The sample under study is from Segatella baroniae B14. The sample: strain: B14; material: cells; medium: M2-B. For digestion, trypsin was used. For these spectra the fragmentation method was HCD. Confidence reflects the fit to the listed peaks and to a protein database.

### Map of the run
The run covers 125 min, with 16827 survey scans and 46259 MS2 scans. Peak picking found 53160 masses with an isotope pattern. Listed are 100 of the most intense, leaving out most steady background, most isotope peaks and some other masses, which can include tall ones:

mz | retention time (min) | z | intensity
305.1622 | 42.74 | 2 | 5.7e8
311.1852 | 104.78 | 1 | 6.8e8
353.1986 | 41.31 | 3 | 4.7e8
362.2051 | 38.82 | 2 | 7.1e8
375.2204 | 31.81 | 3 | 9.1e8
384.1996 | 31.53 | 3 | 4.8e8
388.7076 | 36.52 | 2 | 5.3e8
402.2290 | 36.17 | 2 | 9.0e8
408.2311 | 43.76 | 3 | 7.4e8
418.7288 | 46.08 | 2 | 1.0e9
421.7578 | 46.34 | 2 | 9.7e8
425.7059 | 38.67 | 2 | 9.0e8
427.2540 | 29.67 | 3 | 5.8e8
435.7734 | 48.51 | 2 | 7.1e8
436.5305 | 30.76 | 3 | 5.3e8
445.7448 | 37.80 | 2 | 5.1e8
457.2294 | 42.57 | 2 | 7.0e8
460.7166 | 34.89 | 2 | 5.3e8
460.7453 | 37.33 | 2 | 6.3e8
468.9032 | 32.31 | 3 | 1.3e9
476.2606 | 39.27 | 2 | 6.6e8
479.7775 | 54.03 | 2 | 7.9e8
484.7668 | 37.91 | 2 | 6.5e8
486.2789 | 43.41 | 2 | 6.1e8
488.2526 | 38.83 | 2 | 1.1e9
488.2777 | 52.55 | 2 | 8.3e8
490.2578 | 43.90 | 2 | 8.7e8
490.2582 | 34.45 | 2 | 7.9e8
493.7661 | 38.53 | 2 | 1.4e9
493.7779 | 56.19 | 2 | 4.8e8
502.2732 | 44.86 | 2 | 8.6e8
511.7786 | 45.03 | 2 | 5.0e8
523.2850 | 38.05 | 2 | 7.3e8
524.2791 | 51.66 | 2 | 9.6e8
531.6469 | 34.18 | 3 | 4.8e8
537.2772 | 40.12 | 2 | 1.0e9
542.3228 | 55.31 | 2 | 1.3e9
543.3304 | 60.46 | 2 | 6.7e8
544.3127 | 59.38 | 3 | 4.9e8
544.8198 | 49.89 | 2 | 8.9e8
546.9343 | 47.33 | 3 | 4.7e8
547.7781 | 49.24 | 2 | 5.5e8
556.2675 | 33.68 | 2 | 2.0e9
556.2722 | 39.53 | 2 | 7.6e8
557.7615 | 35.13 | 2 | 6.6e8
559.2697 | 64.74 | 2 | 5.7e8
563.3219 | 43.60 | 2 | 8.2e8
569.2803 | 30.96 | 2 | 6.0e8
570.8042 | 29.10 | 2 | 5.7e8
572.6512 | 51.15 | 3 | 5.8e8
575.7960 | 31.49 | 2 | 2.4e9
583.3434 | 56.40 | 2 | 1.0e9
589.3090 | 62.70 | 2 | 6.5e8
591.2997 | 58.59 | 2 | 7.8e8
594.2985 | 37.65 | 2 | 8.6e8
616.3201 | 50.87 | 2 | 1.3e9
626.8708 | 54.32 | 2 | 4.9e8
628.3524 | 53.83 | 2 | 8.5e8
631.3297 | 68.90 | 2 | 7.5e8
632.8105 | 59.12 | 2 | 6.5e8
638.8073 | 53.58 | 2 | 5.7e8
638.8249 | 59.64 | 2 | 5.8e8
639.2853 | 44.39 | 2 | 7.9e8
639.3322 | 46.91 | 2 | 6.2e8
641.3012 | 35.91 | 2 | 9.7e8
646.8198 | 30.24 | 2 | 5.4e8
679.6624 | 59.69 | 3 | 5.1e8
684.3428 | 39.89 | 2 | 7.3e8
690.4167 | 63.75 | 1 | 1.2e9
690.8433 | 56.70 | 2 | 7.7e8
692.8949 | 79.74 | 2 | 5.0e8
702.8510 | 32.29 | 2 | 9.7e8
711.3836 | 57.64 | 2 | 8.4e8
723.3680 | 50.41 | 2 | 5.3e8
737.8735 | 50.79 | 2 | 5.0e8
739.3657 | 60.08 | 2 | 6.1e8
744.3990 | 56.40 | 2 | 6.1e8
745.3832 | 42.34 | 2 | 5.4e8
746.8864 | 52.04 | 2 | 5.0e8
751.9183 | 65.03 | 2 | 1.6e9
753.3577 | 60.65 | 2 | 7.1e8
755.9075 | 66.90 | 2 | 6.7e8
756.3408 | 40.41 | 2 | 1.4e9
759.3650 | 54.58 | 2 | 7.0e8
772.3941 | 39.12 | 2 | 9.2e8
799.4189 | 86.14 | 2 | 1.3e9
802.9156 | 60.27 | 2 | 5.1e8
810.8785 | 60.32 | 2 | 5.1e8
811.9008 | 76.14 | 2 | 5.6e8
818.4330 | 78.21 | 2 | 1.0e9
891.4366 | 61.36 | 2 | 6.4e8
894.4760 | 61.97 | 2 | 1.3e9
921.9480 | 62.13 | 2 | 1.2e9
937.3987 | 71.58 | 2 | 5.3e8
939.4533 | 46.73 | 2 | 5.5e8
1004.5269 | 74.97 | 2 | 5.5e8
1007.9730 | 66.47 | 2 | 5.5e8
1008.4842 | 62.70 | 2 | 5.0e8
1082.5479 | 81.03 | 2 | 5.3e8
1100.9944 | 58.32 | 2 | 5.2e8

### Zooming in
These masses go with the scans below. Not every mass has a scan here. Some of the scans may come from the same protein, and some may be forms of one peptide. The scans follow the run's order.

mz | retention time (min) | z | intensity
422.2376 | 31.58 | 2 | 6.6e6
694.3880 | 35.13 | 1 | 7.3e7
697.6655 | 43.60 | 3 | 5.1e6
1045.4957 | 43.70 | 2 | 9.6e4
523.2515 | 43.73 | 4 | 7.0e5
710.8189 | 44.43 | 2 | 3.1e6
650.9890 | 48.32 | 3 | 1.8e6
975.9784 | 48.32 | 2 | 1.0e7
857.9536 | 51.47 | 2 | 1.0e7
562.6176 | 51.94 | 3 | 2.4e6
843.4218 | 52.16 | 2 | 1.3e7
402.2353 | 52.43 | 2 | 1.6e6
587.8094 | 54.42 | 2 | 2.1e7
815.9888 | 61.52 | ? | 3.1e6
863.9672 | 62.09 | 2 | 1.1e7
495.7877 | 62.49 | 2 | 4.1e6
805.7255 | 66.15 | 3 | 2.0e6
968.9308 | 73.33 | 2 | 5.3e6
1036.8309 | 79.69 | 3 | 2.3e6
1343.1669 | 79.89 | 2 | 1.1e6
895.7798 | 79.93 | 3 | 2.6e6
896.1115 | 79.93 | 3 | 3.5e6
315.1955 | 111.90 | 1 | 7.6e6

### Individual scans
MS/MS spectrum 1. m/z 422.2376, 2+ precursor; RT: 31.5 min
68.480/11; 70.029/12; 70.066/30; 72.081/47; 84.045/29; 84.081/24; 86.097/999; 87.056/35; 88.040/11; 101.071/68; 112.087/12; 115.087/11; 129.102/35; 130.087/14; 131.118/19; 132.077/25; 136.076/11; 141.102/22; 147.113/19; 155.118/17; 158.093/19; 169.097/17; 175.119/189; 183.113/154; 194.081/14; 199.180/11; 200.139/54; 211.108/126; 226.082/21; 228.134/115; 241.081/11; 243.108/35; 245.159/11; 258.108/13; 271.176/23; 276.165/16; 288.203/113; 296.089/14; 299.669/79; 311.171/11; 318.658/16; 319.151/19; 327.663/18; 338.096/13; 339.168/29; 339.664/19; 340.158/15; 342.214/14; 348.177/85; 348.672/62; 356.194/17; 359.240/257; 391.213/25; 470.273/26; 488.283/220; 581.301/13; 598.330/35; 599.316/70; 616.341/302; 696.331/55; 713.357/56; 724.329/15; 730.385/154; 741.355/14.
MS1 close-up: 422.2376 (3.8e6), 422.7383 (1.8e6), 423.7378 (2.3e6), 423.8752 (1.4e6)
What it could be:
* LNQEALR [99%]
Ion assignments: 84.045 Imm-E-H2O, 86.097 Imm-L/I, 87.056 Imm-N, 101.071 Imm-Q, 112.087 Imm-R-NH3, 158.093 y1-NH3, 175.119 y1, 200.139 a2, 211.108 b2-NH3, 228.134 b2, 243.108 int NQ, 258.108 int QE, 271.176 y2-NH3, 288.203 y2, 299.669 y5-H2O++, 339.168 b3-NH3, 342.214 y3-NH3, 356.194 b3, 359.240 y3, 470.273 y4-H2O, 488.283 y4, 598.330 y5-H2O, 599.316 y5-NH3, 616.341 y5, 713.357 y6-NH3, 730.385 y6

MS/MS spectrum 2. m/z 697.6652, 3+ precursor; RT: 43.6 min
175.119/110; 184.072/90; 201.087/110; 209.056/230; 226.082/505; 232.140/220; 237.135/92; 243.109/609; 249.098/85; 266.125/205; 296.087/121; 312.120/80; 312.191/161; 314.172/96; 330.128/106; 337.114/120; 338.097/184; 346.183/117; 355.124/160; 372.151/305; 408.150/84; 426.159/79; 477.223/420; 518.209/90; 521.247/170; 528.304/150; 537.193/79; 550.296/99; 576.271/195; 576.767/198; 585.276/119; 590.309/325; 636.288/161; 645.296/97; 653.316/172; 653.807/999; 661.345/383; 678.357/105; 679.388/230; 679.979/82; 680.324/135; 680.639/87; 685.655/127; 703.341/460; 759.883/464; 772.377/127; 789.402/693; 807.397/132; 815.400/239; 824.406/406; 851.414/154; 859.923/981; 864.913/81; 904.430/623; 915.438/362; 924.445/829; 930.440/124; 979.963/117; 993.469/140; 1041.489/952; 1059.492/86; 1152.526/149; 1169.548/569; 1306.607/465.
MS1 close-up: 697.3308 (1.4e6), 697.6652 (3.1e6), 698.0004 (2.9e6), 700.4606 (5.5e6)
What it could be:
* NQEAELVHQHDQAIMNGR picked at isotope +1 [99%]
Ion assignments: 175.119 y1, 201.087 int EA, 226.082 b2-NH3, 232.140 y2, 237.135 int VH, 243.109 b2, 266.125 int HQ, 312.120 int EAE-H2O, 314.172 int AEL, 330.128 int EAE, 346.183 y3, 355.124 b3-NH3, 372.151 b3, 426.159 b4-NH3, 477.223 y4, 518.209 int HQHD, 521.247 y9++, 576.271 y10-H2O++, 576.767 y10-NH3++, 585.276 y10++, 590.309 y5, 645.296 y11-NH3++, 653.807 y11++, 661.345 y6, 703.341 y12++, 759.883 y13++, 772.377 y7-NH3, 789.402 y7, 815.400 y14-H2O++, 824.406 y14++, 851.414 y15-NH3++, 859.923 y15++, 904.430 y8, 915.438 y16-H2O++, 924.445 y16++, 979.963 y17-NH3++, 1041.489 y9, 1152.526 y10-NH3, 1169.548 y10, 1306.607 y11

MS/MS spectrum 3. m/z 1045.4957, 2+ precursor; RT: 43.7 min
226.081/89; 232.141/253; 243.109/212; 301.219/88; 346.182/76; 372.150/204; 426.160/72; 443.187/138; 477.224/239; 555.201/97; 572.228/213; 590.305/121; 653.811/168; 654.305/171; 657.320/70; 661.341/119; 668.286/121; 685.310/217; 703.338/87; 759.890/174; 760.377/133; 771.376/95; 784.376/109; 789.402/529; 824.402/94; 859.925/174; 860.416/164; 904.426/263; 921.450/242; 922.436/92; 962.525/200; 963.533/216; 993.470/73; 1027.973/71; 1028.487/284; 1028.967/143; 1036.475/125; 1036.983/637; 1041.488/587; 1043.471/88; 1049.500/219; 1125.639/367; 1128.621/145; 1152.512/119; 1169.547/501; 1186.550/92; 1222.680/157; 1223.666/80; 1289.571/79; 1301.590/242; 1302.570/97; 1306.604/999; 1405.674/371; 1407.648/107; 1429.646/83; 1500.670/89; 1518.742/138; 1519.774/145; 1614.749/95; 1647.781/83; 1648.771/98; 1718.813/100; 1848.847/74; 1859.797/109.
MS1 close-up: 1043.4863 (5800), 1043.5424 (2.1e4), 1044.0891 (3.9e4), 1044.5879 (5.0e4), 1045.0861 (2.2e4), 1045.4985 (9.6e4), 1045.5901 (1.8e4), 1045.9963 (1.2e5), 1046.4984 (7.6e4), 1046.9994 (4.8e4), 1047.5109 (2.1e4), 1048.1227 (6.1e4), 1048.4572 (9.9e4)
What it could be:
* NQEAELVHQHDQAIMNGR [99%]
Ion assignments: 226.081 b2-NH3, 232.141 y2, 243.109 b2, 346.182 y3, 372.150 b3, 426.160 b4-NH3, 443.187 b4, 477.224 y4, 555.201 b5-NH3, 572.228 b5, 590.305 y5, 653.811 y11++, 657.320 a6, 661.341 y6, 668.286 b6-NH3, 685.310 b6, 703.338 y12++, 759.890 y13++, 784.376 b7, 789.402 y7, 824.402 y14++, 859.925 y15++, 904.426 y8, 921.450 b8, 1036.475 precursor-H2O++, 1036.983 precursor-NH3++, 1041.488 y9, 1049.500 b9, 1152.512 y10-NH3, 1169.547 y10, 1186.550 b10, 1289.571 y11-NH3, 1301.590 b11, 1306.604 y11, 1405.674 y12, 1429.646 b12, 1500.670 b13, 1518.742 y13, 1647.781 y14, 1648.771 y14 iso1, 1718.813 y15

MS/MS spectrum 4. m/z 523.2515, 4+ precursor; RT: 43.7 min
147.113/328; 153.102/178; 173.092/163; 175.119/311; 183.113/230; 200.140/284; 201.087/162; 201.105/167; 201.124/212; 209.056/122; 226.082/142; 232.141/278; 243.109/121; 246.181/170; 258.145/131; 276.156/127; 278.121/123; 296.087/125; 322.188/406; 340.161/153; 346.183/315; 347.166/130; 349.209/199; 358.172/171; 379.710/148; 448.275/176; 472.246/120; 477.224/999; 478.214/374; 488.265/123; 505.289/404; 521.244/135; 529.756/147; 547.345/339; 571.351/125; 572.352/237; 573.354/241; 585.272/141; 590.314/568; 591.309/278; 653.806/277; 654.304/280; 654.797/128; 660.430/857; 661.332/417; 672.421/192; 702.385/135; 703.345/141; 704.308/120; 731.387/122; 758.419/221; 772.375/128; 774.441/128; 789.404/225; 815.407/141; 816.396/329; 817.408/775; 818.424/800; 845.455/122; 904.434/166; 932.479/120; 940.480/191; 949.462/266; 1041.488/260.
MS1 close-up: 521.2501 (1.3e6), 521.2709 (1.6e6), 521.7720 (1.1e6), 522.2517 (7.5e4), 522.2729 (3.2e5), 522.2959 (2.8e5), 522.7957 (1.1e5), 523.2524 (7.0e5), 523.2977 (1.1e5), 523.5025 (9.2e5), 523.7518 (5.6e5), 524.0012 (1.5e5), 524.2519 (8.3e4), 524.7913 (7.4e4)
Same neutral mass as scan 3, at another charge and at about the same time. The peaks in common include scan 3's y3, y4, y5, y7, y8, y9, y11++ and y12++.
What it could be:
* NQEAELVHQHDQAIMNGR [99%]
Ion assignments: 175.119 y1, 226.082 b2-NH3, 232.141 y2, 243.109 b2, 346.183 y3, 477.224 y4, 521.244 y9++, 585.272 y10++, 590.314 y5, 653.806 y11++, 654.304 y11++ iso1, 703.345 y12++, 772.375 y7-NH3, 789.404 y7, 815.407 y14-H2O++, 904.434 y8, 1041.488 y9

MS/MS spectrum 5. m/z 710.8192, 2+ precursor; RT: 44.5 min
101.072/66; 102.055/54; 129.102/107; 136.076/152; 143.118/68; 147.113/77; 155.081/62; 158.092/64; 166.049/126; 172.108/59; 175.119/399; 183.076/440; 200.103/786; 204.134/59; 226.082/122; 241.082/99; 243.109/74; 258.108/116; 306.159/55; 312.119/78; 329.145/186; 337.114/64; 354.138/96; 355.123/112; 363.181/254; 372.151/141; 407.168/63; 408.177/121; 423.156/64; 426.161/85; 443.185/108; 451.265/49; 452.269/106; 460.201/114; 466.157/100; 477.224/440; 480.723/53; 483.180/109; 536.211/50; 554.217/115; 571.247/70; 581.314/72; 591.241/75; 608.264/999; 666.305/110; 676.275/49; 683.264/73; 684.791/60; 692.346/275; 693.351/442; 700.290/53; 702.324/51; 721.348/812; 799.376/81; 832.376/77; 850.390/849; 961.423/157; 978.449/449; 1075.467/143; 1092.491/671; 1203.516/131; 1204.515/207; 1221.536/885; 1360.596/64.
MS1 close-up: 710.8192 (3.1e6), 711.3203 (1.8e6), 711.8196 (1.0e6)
What it could be:
* AQENQEIMNGMR [99%]
Ion assignments: 101.072 Imm-Q, 102.055 Imm-E, 158.092 y1-NH3, 172.108 a2, 175.119 y1, 183.076 b2-NH3, 200.103 b2, 243.109 int NQ, 258.108 int QE, 306.159 y2, 312.119 b3-NH3, 329.145 b3, 354.138 int QEN-H2O, 363.181 y3, 372.151 int QEN, 426.161 b4-NH3, 443.185 b4, 460.201 y4-NH3, 477.224 y4, 480.723 y8-H2O++, 554.217 b5-NH3, 571.247 b5, 591.241 y5-NH3, 608.264 y5, 683.264 b6-NH3, 700.290 b6, 721.348 y6, 832.376 y7-H2O, 850.390 y7, 961.423 y8-NH3, 978.449 y8, 1075.467 y9-NH3, 1092.491 y9, 1203.516 y10-H2O, 1204.515 y10-NH3, 1221.536 y10

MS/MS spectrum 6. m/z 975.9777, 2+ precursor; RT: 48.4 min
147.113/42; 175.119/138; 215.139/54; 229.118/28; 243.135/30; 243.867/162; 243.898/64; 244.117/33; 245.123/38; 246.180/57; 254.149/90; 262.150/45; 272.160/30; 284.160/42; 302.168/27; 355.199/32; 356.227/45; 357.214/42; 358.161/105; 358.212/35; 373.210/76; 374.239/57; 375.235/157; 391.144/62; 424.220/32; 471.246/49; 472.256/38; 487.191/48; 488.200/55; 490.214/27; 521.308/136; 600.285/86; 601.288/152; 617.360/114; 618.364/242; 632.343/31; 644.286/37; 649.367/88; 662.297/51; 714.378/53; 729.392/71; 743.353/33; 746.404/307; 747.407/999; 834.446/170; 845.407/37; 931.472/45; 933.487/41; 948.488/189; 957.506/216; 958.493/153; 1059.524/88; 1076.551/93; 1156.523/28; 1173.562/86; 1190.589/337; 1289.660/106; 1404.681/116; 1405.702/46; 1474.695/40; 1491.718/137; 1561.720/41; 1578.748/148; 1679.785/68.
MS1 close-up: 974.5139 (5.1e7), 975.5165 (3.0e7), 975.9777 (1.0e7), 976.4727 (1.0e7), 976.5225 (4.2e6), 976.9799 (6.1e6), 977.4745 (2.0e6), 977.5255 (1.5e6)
What it could be:
* ASITSSDVNQNGQQFQVK [99%]
Ion assignments: 147.113 y1, 246.180 y2, 254.149 b3-H2O, 272.160 b3, 284.160 int SIT-H2O, 302.168 int SIT, 355.199 b4-H2O, 356.227 y3-H2O, 357.214 y3-NH3, 373.210 b4, 374.239 y3, 391.144 int TSSD, 521.308 y4, 632.343 y5-NH3, 644.286 b7-H2O, 649.367 y5, 662.297 b7, 743.353 b8-H2O, 834.446 y7, 948.488 y8, 1059.524 y9-NH3, 1076.551 y9, 1156.523 b12-H2O, 1173.562 y10-NH3, 1190.589 y10, 1289.660 y11, 1404.681 y12, 1474.695 y13-NH3, 1491.718 y13, 1561.720 y14-NH3, 1578.748 y14, 1679.785 y15

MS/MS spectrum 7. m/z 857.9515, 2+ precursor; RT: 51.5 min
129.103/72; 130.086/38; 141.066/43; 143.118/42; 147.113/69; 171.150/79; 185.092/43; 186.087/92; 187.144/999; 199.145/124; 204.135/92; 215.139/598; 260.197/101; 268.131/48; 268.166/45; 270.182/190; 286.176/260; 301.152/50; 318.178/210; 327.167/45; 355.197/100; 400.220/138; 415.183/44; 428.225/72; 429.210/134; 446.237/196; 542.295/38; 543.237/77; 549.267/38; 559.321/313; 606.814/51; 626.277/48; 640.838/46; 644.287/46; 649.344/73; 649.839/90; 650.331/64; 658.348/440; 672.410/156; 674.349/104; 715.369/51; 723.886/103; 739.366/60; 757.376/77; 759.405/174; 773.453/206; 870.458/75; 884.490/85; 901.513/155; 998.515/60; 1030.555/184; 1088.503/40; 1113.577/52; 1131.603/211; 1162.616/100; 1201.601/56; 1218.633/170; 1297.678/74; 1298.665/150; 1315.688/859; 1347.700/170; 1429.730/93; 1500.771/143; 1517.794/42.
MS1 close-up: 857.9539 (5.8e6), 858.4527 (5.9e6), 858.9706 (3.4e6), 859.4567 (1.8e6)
What it could be:
* TIANPSTEQTLLQNGK [99%]
Ion assignments: 129.103 y1-H2O, 130.086 y1-NH3, 147.113 y1, 185.092 int PS, 186.087 int AN, 187.144 a2, 204.135 y2, 215.139 b2, 268.166 b3-H2O, 286.176 b3, 301.152 y3-NH3, 318.178 y3, 400.220 b4, 415.183 int PSTE, 428.225 y4-H2O, 429.210 y4-NH3, 446.237 y4, 542.295 y5-NH3, 559.321 y5, 644.287 int PSTEQT, 649.344 y12-H2O++, 649.839 y12-NH3++, 658.348 y12++, 672.410 y6, 715.369 y13++, 773.453 y7, 884.490 y8-NH3, 901.513 y8, 1030.555 y9, 1131.603 y10, 1201.601 y11-NH3, 1218.633 y11, 1297.678 y12-H2O, 1298.665 y12-NH3, 1315.688 y12, 1429.730 y13, 1500.771 y14
Likely also present: VVAVGQGTKDEQMILK (2+), giving 199.145 b2, 260.197 y2, 270.182 b3, 1162.616 y10, 1347.700 y12, 1517.794 y14

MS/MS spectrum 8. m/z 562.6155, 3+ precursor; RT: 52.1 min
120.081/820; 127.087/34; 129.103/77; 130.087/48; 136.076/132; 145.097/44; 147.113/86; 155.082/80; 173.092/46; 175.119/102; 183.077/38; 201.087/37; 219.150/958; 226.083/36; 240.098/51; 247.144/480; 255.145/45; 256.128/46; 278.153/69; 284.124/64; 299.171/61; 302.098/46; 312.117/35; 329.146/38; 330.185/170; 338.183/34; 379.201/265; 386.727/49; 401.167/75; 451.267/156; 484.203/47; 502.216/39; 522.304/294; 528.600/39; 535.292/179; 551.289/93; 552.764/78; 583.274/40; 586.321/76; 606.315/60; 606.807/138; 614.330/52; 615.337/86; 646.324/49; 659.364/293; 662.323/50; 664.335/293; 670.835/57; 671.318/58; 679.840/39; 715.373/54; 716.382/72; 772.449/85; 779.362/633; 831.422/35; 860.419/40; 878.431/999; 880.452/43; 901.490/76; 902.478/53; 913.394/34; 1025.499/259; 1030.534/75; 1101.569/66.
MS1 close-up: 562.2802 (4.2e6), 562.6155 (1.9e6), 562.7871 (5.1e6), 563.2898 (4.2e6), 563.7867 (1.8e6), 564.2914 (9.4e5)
What it could be:
* IDDAQQIASGTPLNDK [60%]
Ion assignments: 129.103 y1-H2O, 130.087 y1-NH3, 147.113 y1, 586.321 y5, 831.422 y8
Likely also present: VFVDEGVTMK (2+), giving 247.144 b2, 278.153 y2, 379.201 y3, 535.292 y5, 664.335 y6, 779.362 y7, 878.431 y8, 1025.499 y9

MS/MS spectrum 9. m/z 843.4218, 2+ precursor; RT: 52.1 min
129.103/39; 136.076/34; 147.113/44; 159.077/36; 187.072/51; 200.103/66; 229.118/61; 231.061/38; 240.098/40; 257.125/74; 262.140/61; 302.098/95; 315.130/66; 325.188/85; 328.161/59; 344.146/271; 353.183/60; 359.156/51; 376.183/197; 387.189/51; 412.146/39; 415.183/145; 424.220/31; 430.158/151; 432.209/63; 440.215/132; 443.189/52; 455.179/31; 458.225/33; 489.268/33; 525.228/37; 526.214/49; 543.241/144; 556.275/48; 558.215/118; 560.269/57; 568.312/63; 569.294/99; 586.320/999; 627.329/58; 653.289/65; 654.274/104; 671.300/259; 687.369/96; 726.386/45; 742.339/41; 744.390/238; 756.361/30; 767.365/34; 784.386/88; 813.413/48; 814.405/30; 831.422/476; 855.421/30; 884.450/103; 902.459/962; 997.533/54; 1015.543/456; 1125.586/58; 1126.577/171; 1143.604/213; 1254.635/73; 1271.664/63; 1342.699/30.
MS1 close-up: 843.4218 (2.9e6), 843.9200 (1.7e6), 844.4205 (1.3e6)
What it could be:
* IDDAQQIASGTPLNDK [99%]
Ion assignments: 129.103 y1-H2O, 147.113 y1, 159.077 int AS, 187.072 int DA, 200.103 int AQ, 229.118 b2, 231.061 int DD, 257.125 int QQ, 262.140 y2, 302.098 int DDA, 315.130 int DAQ, 325.188 int PLN, 328.161 int AQQ, 344.146 b3, 359.156 y3-NH3, 376.183 y3, 387.189 a4, 415.183 b4, 430.158 int DDAQ, 440.215 int PLND, 443.189 int DAQQ, 489.268 y4, 525.228 b5-H2O, 526.214 b5-NH3, 543.241 b5, 568.312 y5-H2O, 569.294 y5-NH3, 586.320 y5, 627.329 y12-H2O++, 653.289 b6-H2O, 654.274 b6-NH3, 671.300 b6, 687.369 y6, 726.386 y7-H2O, 744.390 y7, 767.365 b7-NH3, 784.386 b7, 813.413 y8-H2O, 831.422 y8, 855.421 b8, 884.450 y9-H2O, 902.459 y9, 997.533 y10-H2O, 1015.543 y10, 1125.586 y11-H2O, 1126.577 y11-NH3, 1143.604 y11, 1254.635 y12-NH3, 1271.664 y12, 1342.699 y13

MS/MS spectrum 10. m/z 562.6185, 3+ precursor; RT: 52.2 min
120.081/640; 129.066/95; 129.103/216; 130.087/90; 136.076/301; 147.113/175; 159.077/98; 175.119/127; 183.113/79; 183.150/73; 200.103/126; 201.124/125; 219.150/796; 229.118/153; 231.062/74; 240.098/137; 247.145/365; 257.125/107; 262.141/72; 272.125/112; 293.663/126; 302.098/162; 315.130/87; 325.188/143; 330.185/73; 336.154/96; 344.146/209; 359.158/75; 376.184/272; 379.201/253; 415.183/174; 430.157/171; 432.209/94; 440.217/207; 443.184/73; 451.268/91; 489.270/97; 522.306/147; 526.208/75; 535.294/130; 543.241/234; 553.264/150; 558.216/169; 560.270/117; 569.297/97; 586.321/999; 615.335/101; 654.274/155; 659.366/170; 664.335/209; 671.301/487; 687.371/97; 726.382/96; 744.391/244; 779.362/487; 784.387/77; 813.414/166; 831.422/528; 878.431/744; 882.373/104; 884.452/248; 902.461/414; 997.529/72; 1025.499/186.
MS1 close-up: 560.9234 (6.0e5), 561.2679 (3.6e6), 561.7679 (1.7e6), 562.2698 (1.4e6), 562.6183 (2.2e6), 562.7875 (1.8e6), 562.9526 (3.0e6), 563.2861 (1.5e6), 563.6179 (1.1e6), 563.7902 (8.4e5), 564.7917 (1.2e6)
Same neutral mass as scan 9, at another charge and at about the same time. Recurring here: that scan's y2, y3, y4, y5, y6, y7, y8 and y9.
What it could be:
* IDDAQQIASGTPLNDK [99%]
Ion assignments: 129.103 y1-H2O, 130.087 y1-NH3, 147.113 y1, 159.077 int AS, 200.103 int AQ, 201.124 a2, 229.118 b2, 231.062 int DD, 257.125 int QQ, 262.141 y2, 293.663 y5++, 302.098 int DDA, 315.130 int DAQ, 325.188 int PLN, 344.146 b3, 359.158 y3-NH3, 376.184 y3, 415.183 b4, 430.157 int DDAQ, 440.217 int PLND, 489.270 y4, 543.241 b5, 569.297 y5-NH3, 586.321 y5, 654.274 b6-NH3, 671.301 b6, 687.371 y6, 726.382 y7-H2O, 744.391 y7, 784.387 b7, 813.414 y8-H2O, 831.422 y8, 884.452 y9-H2O, 902.461 y9, 997.529 y10-H2O
Likely also present: VFVDEGVTMK (2+), giving 247.145 b2, 379.201 y3, 535.294 y5, 664.335 y6, 779.362 y7, 878.431 y8, 1025.499 y9

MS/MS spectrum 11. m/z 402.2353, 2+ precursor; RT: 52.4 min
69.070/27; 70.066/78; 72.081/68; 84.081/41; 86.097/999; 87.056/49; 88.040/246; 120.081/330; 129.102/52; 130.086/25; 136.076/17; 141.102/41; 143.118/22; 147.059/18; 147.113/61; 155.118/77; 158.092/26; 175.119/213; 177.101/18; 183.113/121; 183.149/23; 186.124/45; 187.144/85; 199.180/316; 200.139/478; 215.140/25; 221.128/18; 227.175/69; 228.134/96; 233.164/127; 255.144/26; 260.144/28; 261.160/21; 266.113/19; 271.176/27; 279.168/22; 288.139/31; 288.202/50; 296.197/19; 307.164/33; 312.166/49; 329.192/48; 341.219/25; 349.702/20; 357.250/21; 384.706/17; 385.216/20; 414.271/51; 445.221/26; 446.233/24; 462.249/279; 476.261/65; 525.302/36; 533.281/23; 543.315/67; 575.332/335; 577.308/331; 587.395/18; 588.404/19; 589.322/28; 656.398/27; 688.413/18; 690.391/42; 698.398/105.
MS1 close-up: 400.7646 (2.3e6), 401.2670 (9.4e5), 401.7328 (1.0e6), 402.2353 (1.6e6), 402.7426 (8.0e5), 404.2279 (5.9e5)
What it could be:
* FLEGPLK [90%]
Ion assignments: 70.066 Imm-P, 84.081 Imm-K-NH3, 86.097 Imm-L/I, 120.081 Imm-F, 129.102 y1-H2O, 130.086 y1-NH3, 147.113 y1, 233.164 a2, 261.160 b2, 357.250 y3, 414.271 y4, 525.302 y5-H2O, 543.315 y5, 656.398 y6

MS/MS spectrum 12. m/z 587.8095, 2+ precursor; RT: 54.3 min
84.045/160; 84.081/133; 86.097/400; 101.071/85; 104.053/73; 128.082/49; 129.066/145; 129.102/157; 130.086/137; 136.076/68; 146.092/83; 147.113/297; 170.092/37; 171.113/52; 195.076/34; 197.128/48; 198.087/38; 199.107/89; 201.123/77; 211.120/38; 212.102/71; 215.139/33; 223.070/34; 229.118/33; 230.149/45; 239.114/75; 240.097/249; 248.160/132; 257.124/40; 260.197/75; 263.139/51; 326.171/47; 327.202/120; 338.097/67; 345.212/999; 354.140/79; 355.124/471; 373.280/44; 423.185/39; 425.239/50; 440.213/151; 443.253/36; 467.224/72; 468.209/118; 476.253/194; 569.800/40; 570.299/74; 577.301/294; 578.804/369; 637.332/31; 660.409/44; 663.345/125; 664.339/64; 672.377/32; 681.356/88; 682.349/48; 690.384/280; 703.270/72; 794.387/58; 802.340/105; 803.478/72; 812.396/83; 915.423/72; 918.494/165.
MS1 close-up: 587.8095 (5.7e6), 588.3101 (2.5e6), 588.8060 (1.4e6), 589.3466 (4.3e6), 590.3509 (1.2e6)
What it could be:
* QQDLLTMPTK [99%]
Ion assignments: 84.045 Imm-Q-NH3, 84.081 Imm-K-NH3, 86.097 Imm-L/I, 101.071 a1, 104.053 Imm-M, 129.102 y1-H2O, 130.086 y1-NH3, 147.113 y1, 171.113 int PT-CO, 197.128 int LT-H2O, 199.107 int PT, 201.123 int DL-CO, 215.139 int LT, 229.118 int DL, 230.149 y2-H2O, 239.114 b2-H2O, 240.097 b2-NH3, 248.160 y2, 257.124 b2, 327.202 y3-H2O, 345.212 y3, 354.140 b3-H2O, 355.124 b3-NH3, 443.253 int DLLT, 467.224 b4-H2O, 468.209 b4-NH3, 476.253 y4, 577.301 y5, 578.804 precursor-H2O++, 672.377 y6-H2O, 681.356 b6-H2O, 690.384 y6, 812.396 b7-H2O, 918.494 y8

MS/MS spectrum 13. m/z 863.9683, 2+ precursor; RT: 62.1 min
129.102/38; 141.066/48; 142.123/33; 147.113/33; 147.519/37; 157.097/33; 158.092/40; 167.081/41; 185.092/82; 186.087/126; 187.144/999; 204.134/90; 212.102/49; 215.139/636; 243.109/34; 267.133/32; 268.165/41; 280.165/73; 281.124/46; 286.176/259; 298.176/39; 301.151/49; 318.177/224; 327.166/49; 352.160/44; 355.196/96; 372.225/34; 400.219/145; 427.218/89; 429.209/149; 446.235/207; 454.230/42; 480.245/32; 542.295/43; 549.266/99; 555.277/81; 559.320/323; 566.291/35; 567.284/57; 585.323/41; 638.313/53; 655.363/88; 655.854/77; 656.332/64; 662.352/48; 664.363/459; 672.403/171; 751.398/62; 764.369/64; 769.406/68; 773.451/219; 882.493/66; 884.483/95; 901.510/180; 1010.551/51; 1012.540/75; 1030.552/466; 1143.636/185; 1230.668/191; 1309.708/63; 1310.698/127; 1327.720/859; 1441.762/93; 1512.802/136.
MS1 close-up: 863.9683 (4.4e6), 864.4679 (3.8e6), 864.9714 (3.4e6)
What it could be:
* TIANPSIEQTLLQNGK [99%]
Ion assignments: 129.102 y1-H2O, 147.113 y1, 157.097 int PS-CO, 158.092 int AN-CO, 167.081 int PS-H2O, 185.092 int PS, 186.087 int AN, 187.144 a2, 204.134 y2, 212.102 int NP, 215.139 b2, 243.109 int QN, 268.165 b3-H2O, 280.165 int PSI-H2O, 286.176 b3, 298.176 int PSI, 301.151 y3-NH3, 318.177 y3, 372.225 a4, 400.219 b4, 427.218 int PSIE, 429.209 y4-NH3, 446.235 y4, 480.245 b5-NH3, 542.295 y5-NH3, 555.277 int PSIEQ, 559.320 y5, 566.291 b6-H2O, 655.363 y12-H2O++, 655.854 y12-NH3++, 664.363 y12++, 672.403 y6, 773.451 y7, 884.483 y8-NH3, 901.510 y8, 1012.540 y9-H2O, 1030.552 y9, 1143.636 y10, 1230.668 y11, 1309.708 y12-H2O, 1310.698 y12-NH3, 1327.720 y12, 1441.762 y13, 1512.802 y14

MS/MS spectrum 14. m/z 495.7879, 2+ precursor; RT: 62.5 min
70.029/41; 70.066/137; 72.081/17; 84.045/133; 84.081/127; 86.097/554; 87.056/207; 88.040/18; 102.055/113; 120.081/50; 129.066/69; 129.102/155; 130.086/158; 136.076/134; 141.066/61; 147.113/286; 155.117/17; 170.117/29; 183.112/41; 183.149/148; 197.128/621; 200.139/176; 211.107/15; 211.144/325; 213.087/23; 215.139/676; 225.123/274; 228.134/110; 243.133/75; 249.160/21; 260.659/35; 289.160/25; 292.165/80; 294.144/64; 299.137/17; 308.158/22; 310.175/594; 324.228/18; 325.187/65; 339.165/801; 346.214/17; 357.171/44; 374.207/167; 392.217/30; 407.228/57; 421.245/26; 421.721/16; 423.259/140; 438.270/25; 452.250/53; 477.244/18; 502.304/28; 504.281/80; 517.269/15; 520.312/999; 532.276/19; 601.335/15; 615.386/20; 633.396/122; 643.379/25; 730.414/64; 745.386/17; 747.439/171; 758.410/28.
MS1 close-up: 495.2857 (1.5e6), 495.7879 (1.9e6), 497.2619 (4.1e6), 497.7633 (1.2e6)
What it could be:
* ELNLPLYK picked at isotope +1 [99%]
Ion assignments: 70.066 Imm-P, 84.045 Imm-E-H2O, 84.081 Imm-K-NH3, 86.097 Imm-L/I, 87.056 Imm-N, 102.055 a1, 129.102 y1-H2O, 130.086 y1-NH3, 136.076 Imm-Y, 147.113 y1, 183.149 int LP-CO, 200.139 int LN-CO, 211.144 int LP, 215.139 a2, 225.123 b2-H2O, 228.134 int LN, 243.133 b2, 260.659 y4++, 292.165 y2-H2O, 310.175 y2, 324.228 int LPL, 325.187 int NLP, 339.165 b3-H2O, 374.207 int PLY, 423.259 y3, 438.270 int LNLP, 452.250 b4-H2O, 502.304 y4-H2O, 520.312 y4, 633.396 y5, 730.414 y6-NH3, 747.439 y6

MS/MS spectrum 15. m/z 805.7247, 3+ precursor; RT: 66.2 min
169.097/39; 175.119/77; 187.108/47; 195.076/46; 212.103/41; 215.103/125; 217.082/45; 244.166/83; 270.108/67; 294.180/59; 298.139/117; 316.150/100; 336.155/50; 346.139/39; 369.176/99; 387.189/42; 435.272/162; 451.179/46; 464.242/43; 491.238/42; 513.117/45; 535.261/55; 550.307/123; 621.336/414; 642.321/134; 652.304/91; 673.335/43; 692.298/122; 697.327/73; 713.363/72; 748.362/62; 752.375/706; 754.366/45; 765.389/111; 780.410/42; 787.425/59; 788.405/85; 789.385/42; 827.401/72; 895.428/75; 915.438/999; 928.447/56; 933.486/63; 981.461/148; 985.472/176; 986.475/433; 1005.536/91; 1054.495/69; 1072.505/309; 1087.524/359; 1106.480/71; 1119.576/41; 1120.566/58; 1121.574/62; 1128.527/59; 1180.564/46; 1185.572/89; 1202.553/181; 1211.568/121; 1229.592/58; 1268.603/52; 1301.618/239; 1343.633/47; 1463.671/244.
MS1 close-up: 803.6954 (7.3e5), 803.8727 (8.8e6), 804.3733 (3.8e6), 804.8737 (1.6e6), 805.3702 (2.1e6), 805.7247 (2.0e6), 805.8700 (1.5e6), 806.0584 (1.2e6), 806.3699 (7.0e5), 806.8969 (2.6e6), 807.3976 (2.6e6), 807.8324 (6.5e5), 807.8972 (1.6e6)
What it could be:
* LNHATDITDFTISGTNAGYQFK picked at isotope +1 [99%]
Ion assignments: 294.180 y2, 491.238 b9++, 642.321 y5, 652.304 b6, 713.363 y6, 748.362 b7-NH3, 765.389 b7, 827.401 y7, 915.438 b18++, 928.447 y8, 981.461 b9, 985.472 y9, 986.475 y9 iso1, 1054.495 y10-H2O, 1072.505 y10, 1128.527 b10, 1185.572 y11, 1211.568 b11-H2O, 1229.592 b11

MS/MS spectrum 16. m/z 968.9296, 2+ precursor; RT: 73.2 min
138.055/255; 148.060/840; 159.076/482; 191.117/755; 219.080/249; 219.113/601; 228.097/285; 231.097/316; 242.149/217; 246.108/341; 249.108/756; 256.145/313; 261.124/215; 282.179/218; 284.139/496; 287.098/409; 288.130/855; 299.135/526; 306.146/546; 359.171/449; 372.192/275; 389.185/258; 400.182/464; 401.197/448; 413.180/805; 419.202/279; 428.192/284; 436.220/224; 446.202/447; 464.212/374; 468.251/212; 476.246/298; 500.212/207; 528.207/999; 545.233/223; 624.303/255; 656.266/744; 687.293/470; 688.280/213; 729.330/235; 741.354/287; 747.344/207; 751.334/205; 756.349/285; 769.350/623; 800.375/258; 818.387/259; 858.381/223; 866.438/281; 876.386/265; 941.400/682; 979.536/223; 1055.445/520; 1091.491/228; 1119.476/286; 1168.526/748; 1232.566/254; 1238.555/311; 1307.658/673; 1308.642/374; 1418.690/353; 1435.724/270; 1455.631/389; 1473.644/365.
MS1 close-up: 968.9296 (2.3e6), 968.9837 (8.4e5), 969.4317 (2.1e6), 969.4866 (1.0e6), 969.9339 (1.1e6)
What it could be:
* AFSASPWEDQLGDNLGTE [99%]
Ion assignments: 148.060 y1, 191.117 a2, 219.113 b2, 228.097 int SAS-H2O, 231.097 y2-H2O, 246.108 int SAS, 249.108 y2, 287.098 int GDN, 306.146 b3, 359.171 b4-H2O, 400.182 int LGDN, 413.180 int PWE, 436.220 a5, 446.202 b5-H2O, 464.212 b5, 500.212 int SPWE, 528.207 int PWED, 656.266 int PWEDQ, 687.293 y7-H2O, 688.280 y7-NH3, 729.330 b7-H2O, 747.344 b7, 769.350 int PWEDQL, 800.375 y8-H2O, 818.387 y8, 858.381 b8-H2O, 876.386 b8, 1119.476 b10, 1232.566 b11, 1455.631 y13-H2O, 1473.644 y13
Likely also present: AM[Oxidation]LGIQGGDVLNYINSQK (2+), giving 219.080 b2, 389.185 b4, 476.246 y4, 866.438 y7, 1307.658 y12

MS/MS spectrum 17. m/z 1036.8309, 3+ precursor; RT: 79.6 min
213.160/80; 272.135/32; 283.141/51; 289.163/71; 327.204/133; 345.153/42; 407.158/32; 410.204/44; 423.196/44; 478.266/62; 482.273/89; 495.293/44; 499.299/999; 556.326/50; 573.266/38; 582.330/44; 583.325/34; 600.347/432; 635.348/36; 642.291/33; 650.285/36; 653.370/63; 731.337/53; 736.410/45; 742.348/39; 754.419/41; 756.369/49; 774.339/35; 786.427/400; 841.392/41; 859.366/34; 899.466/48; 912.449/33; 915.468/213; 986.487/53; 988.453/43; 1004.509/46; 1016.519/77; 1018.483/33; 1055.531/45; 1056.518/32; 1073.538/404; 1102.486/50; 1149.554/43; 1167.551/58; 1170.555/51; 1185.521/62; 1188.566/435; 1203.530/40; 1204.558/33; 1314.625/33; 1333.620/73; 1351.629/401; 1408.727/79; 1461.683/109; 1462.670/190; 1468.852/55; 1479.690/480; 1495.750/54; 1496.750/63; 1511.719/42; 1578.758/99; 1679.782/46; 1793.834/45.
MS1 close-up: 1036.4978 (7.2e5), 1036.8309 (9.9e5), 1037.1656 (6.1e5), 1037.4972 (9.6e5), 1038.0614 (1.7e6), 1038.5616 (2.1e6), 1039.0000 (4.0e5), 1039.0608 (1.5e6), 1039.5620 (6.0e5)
What it could be:
* IVNPASATYSYFNTVQYDGTEWTPINR picked at isotope +1 [99%]
Ion assignments: 213.160 b2, 272.135 y2-NH3, 283.141 int NPA, 289.163 y2, 327.204 b3, 407.158 int QYD, 478.266 b5-NH3, 482.273 y4-NH3, 495.293 b5, 499.299 y4, 582.330 b6, 583.325 y5-NH3, 600.347 y5, 635.348 b7-H2O, 731.337 y12-H2O++, 786.427 y6, 899.466 b9-H2O, 915.468 y7, 986.487 b10-H2O, 1004.509 b10, 1016.519 y8, 1055.531 y9-H2O, 1056.518 y9-NH3, 1073.538 y9, 1149.554 b11-H2O, 1170.555 y10-H2O, 1188.566 y10, 1333.620 y11-H2O, 1351.629 y11, 1461.683 y12-H2O, 1462.670 y12-NH3, 1479.690 y12, 1511.719 b14-H2O, 1578.758 y13, 1793.834 y15

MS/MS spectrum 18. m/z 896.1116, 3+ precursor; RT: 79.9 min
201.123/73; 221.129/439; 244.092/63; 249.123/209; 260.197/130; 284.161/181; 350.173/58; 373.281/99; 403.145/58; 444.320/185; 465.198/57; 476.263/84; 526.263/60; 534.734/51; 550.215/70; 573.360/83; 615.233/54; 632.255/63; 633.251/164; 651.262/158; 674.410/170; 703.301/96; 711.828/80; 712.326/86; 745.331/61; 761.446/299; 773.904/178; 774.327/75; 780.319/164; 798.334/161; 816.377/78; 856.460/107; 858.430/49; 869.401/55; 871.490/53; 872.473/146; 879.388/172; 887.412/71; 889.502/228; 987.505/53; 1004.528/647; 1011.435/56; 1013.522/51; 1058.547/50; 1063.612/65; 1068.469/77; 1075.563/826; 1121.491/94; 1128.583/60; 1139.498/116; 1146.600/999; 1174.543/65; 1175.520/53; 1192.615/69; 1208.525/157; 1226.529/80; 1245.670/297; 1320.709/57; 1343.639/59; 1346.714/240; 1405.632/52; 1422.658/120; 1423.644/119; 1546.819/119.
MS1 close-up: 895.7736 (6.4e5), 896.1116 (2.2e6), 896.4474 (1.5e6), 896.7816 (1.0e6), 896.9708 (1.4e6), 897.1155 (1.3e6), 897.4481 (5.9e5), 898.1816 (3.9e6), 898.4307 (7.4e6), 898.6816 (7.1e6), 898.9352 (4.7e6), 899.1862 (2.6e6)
What it could be:
* TFTDGEFVNGASLTVAADQSTEALLK picked at isotope +1 [99%]
Ion assignments: 201.123 int SL, 221.129 a2, 244.092 int DQ, 249.123 b2, 260.197 y2, 350.173 b3, 373.281 y3, 403.145 int TDGE, 444.320 y4, 465.198 b4, 573.360 y5, 633.251 b6-H2O, 651.262 b6, 674.410 y6, 761.446 y7, 780.319 b7-H2O, 798.334 b7, 871.490 y8-H2O, 872.473 y8-NH3, 879.388 b8-H2O, 889.502 y8, 987.505 y9-NH3, 1004.528 y9, 1011.435 b9, 1058.547 y10-NH3, 1068.469 b10, 1075.563 y10, 1121.491 b11-H2O, 1128.583 y11-H2O, 1139.498 b11, 1146.600 y11, 1208.525 b12-H2O, 1226.529 b12, 1245.670 y12, 1346.714 y13, 1422.658 b14-H2O, 1423.644 b14-NH3, 1546.819 y15

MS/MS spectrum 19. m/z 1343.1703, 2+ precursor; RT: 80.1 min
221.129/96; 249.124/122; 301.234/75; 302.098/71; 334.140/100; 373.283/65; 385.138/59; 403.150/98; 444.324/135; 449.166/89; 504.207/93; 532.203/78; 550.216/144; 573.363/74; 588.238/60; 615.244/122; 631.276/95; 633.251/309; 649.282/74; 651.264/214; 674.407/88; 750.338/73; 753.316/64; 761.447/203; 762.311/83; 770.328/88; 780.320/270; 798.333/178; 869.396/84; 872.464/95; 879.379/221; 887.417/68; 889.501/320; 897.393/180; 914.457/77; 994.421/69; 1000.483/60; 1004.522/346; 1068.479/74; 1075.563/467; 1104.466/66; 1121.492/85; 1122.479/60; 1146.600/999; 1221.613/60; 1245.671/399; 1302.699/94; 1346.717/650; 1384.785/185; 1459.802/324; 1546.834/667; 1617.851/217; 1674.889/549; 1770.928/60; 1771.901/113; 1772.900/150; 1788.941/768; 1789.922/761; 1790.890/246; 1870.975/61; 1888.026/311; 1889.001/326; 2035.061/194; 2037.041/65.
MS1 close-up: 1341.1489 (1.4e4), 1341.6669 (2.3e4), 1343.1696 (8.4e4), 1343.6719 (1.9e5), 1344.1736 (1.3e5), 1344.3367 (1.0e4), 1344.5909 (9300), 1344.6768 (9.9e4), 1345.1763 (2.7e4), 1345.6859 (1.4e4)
What it could be:
* TFTDGEFVNGASLTVAADQSTEALLK [99%]
Ion assignments: 221.129 a2, 249.124 b2, 302.098 int DGE, 334.140 int GEF, 373.283 y3, 403.150 int TDGE, 444.324 y4, 449.166 int DGEF, 504.207 b5-H2O, 573.363 y5, 633.251 b6-H2O, 651.264 b6, 674.407 y6, 761.447 y7, 780.320 b7-H2O, 798.333 b7, 872.464 y8-NH3, 879.379 b8-H2O, 889.501 y8, 897.393 b8, 994.421 b9-NH3, 1004.522 y9, 1068.479 b10, 1075.563 y10, 1121.492 b11-H2O, 1122.479 b11-NH3, 1146.600 y11, 1245.671 y12, 1346.717 y13, 1459.802 y14, 1546.834 y15, 1617.851 y16, 1674.889 y17, 1770.928 y18-H2O, 1771.901 y18-NH3, 1772.900 y18-NH3 iso1, 1788.941 y18, 1870.975 y19-NH3, 1888.026 y19, 2035.061 y20

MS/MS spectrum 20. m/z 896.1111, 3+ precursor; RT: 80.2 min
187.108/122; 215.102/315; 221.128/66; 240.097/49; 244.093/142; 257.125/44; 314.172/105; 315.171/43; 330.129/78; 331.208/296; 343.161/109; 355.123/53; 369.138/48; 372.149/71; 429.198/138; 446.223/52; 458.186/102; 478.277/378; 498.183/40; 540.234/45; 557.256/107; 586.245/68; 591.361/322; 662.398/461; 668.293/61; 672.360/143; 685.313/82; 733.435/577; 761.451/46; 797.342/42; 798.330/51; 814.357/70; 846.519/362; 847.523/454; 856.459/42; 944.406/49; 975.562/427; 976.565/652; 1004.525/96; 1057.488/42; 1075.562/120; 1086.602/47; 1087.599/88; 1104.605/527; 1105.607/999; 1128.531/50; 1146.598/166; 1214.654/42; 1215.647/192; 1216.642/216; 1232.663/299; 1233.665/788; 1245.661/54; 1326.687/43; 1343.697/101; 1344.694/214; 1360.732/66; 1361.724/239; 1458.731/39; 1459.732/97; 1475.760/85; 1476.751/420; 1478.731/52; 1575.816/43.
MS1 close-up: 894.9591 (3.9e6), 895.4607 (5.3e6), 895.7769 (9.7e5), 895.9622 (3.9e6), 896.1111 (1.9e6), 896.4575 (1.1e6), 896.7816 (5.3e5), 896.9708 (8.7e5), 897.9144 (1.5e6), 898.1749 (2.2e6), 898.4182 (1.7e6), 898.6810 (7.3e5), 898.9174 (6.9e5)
What it could be:
* TFTDGEFVN[Deamidated]GASLTVAADQSTEALLK [30%]
* TFTDGEFVNGASLTVAADQSTEALLK picked at isotope +1 [30%]
The extra dalton could be deamidation or an isotope peak.
Ion assignments for the leading candidate: 221.128 a2, 798.330 b7, 1004.525 y9, 1075.562 y10, 1146.598 y11, 1245.661 y12

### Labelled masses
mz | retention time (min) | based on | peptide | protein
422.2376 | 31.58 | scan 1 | LNQEALR | Putative lipoprotein (D8DUT2)
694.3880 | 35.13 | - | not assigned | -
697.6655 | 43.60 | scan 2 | NQEAELVHQHDQAIMNGR picked at isotope +1 | Putative lipoprotein (D8DUT2)
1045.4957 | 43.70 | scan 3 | NQEAELVHQHDQAIMNGR | Putative lipoprotein (D8DUT2)
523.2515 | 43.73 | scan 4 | NQEAELVHQHDQAIMNGR | Putative lipoprotein (D8DUT2)
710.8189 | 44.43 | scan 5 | AQENQEIMNGMR | Putative lipoprotein (D8DUT2)
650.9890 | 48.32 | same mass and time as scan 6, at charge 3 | ASITSSDVNQNGQQFQVK | Putative lipoprotein (D8DZ23)
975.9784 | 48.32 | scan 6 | ASITSSDVNQNGQQFQVK | Putative lipoprotein (D8DZ23)
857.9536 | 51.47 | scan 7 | TIANPSTEQTLLQNGK | a variant or close relative of Putative lipoprotein (D8DZ23)
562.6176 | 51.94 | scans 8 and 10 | IDDAQQIASGTPLNDK | Putative lipoprotein (D8DUT2)
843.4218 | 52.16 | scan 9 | IDDAQQIASGTPLNDK | Putative lipoprotein (D8DUT2)
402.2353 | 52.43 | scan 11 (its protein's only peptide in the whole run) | FLEGPLK | Uncharacterized protein (D8DUA9) (rests on one peptide)
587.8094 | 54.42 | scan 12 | QQDLLTMPTK | Putative lipoprotein (D8DZ23)
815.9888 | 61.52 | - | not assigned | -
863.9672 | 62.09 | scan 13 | TIANPSIEQTLLQNGK | Putative lipoprotein (D8DZ23)
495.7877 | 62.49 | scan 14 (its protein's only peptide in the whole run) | ELNLPLYK picked at isotope +1 | Uncharacterized protein (D8DUA9) (rests on one peptide)
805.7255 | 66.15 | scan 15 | LNHATDITDFTISGTNAGYQFK picked at isotope +1 | a variant or close relative of Putative lipoprotein (D8DZ23)
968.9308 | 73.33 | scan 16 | AFSASPWEDQLGDNLGTE | Putative lipoprotein (D8DZ23)
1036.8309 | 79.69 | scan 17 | IVNPASATYSYFNTVQYDGTEWTPINR picked at isotope +1 | Putative lipoprotein (D8DZ23)
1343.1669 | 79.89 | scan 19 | TFTDGEFVNGASLTVAADQSTEALLK | Putative lipoprotein (D8DZ23)
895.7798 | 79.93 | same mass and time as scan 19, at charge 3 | TFTDGEFVNGASLTVAADQSTEALLK | Putative lipoprotein (D8DZ23)
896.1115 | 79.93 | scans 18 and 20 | TFTDGEFVNGASLTVAADQSTEALLK picked at isotope +1 | Putative lipoprotein (D8DZ23)
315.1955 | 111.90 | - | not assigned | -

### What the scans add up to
- Scans 1, 2, 3, 4, 5, 9 and 10: 4 peptides of Putative lipoprotein (PBR_1835, D8DUT2, Segatella baroniae). These scans cover residues 95-110, 123-140, 149-155 and 221-232 of its 272 residues. Scan 8 may belong here too.
- Scans 6, 7, 12, 13, 15, 16, 17, 18 and 19: 8 peptides of Putative lipoprotein (PBR_2736, D8DZ23, Segatella baroniae) or of its close relatives. Scan 20 may belong here too.
- Scans 11 and 14: 2 peptides of Uncharacterized protein (PBR_2385, D8DUA9, Segatella baroniae). These scans cover residues 162-176 of its 202 residues.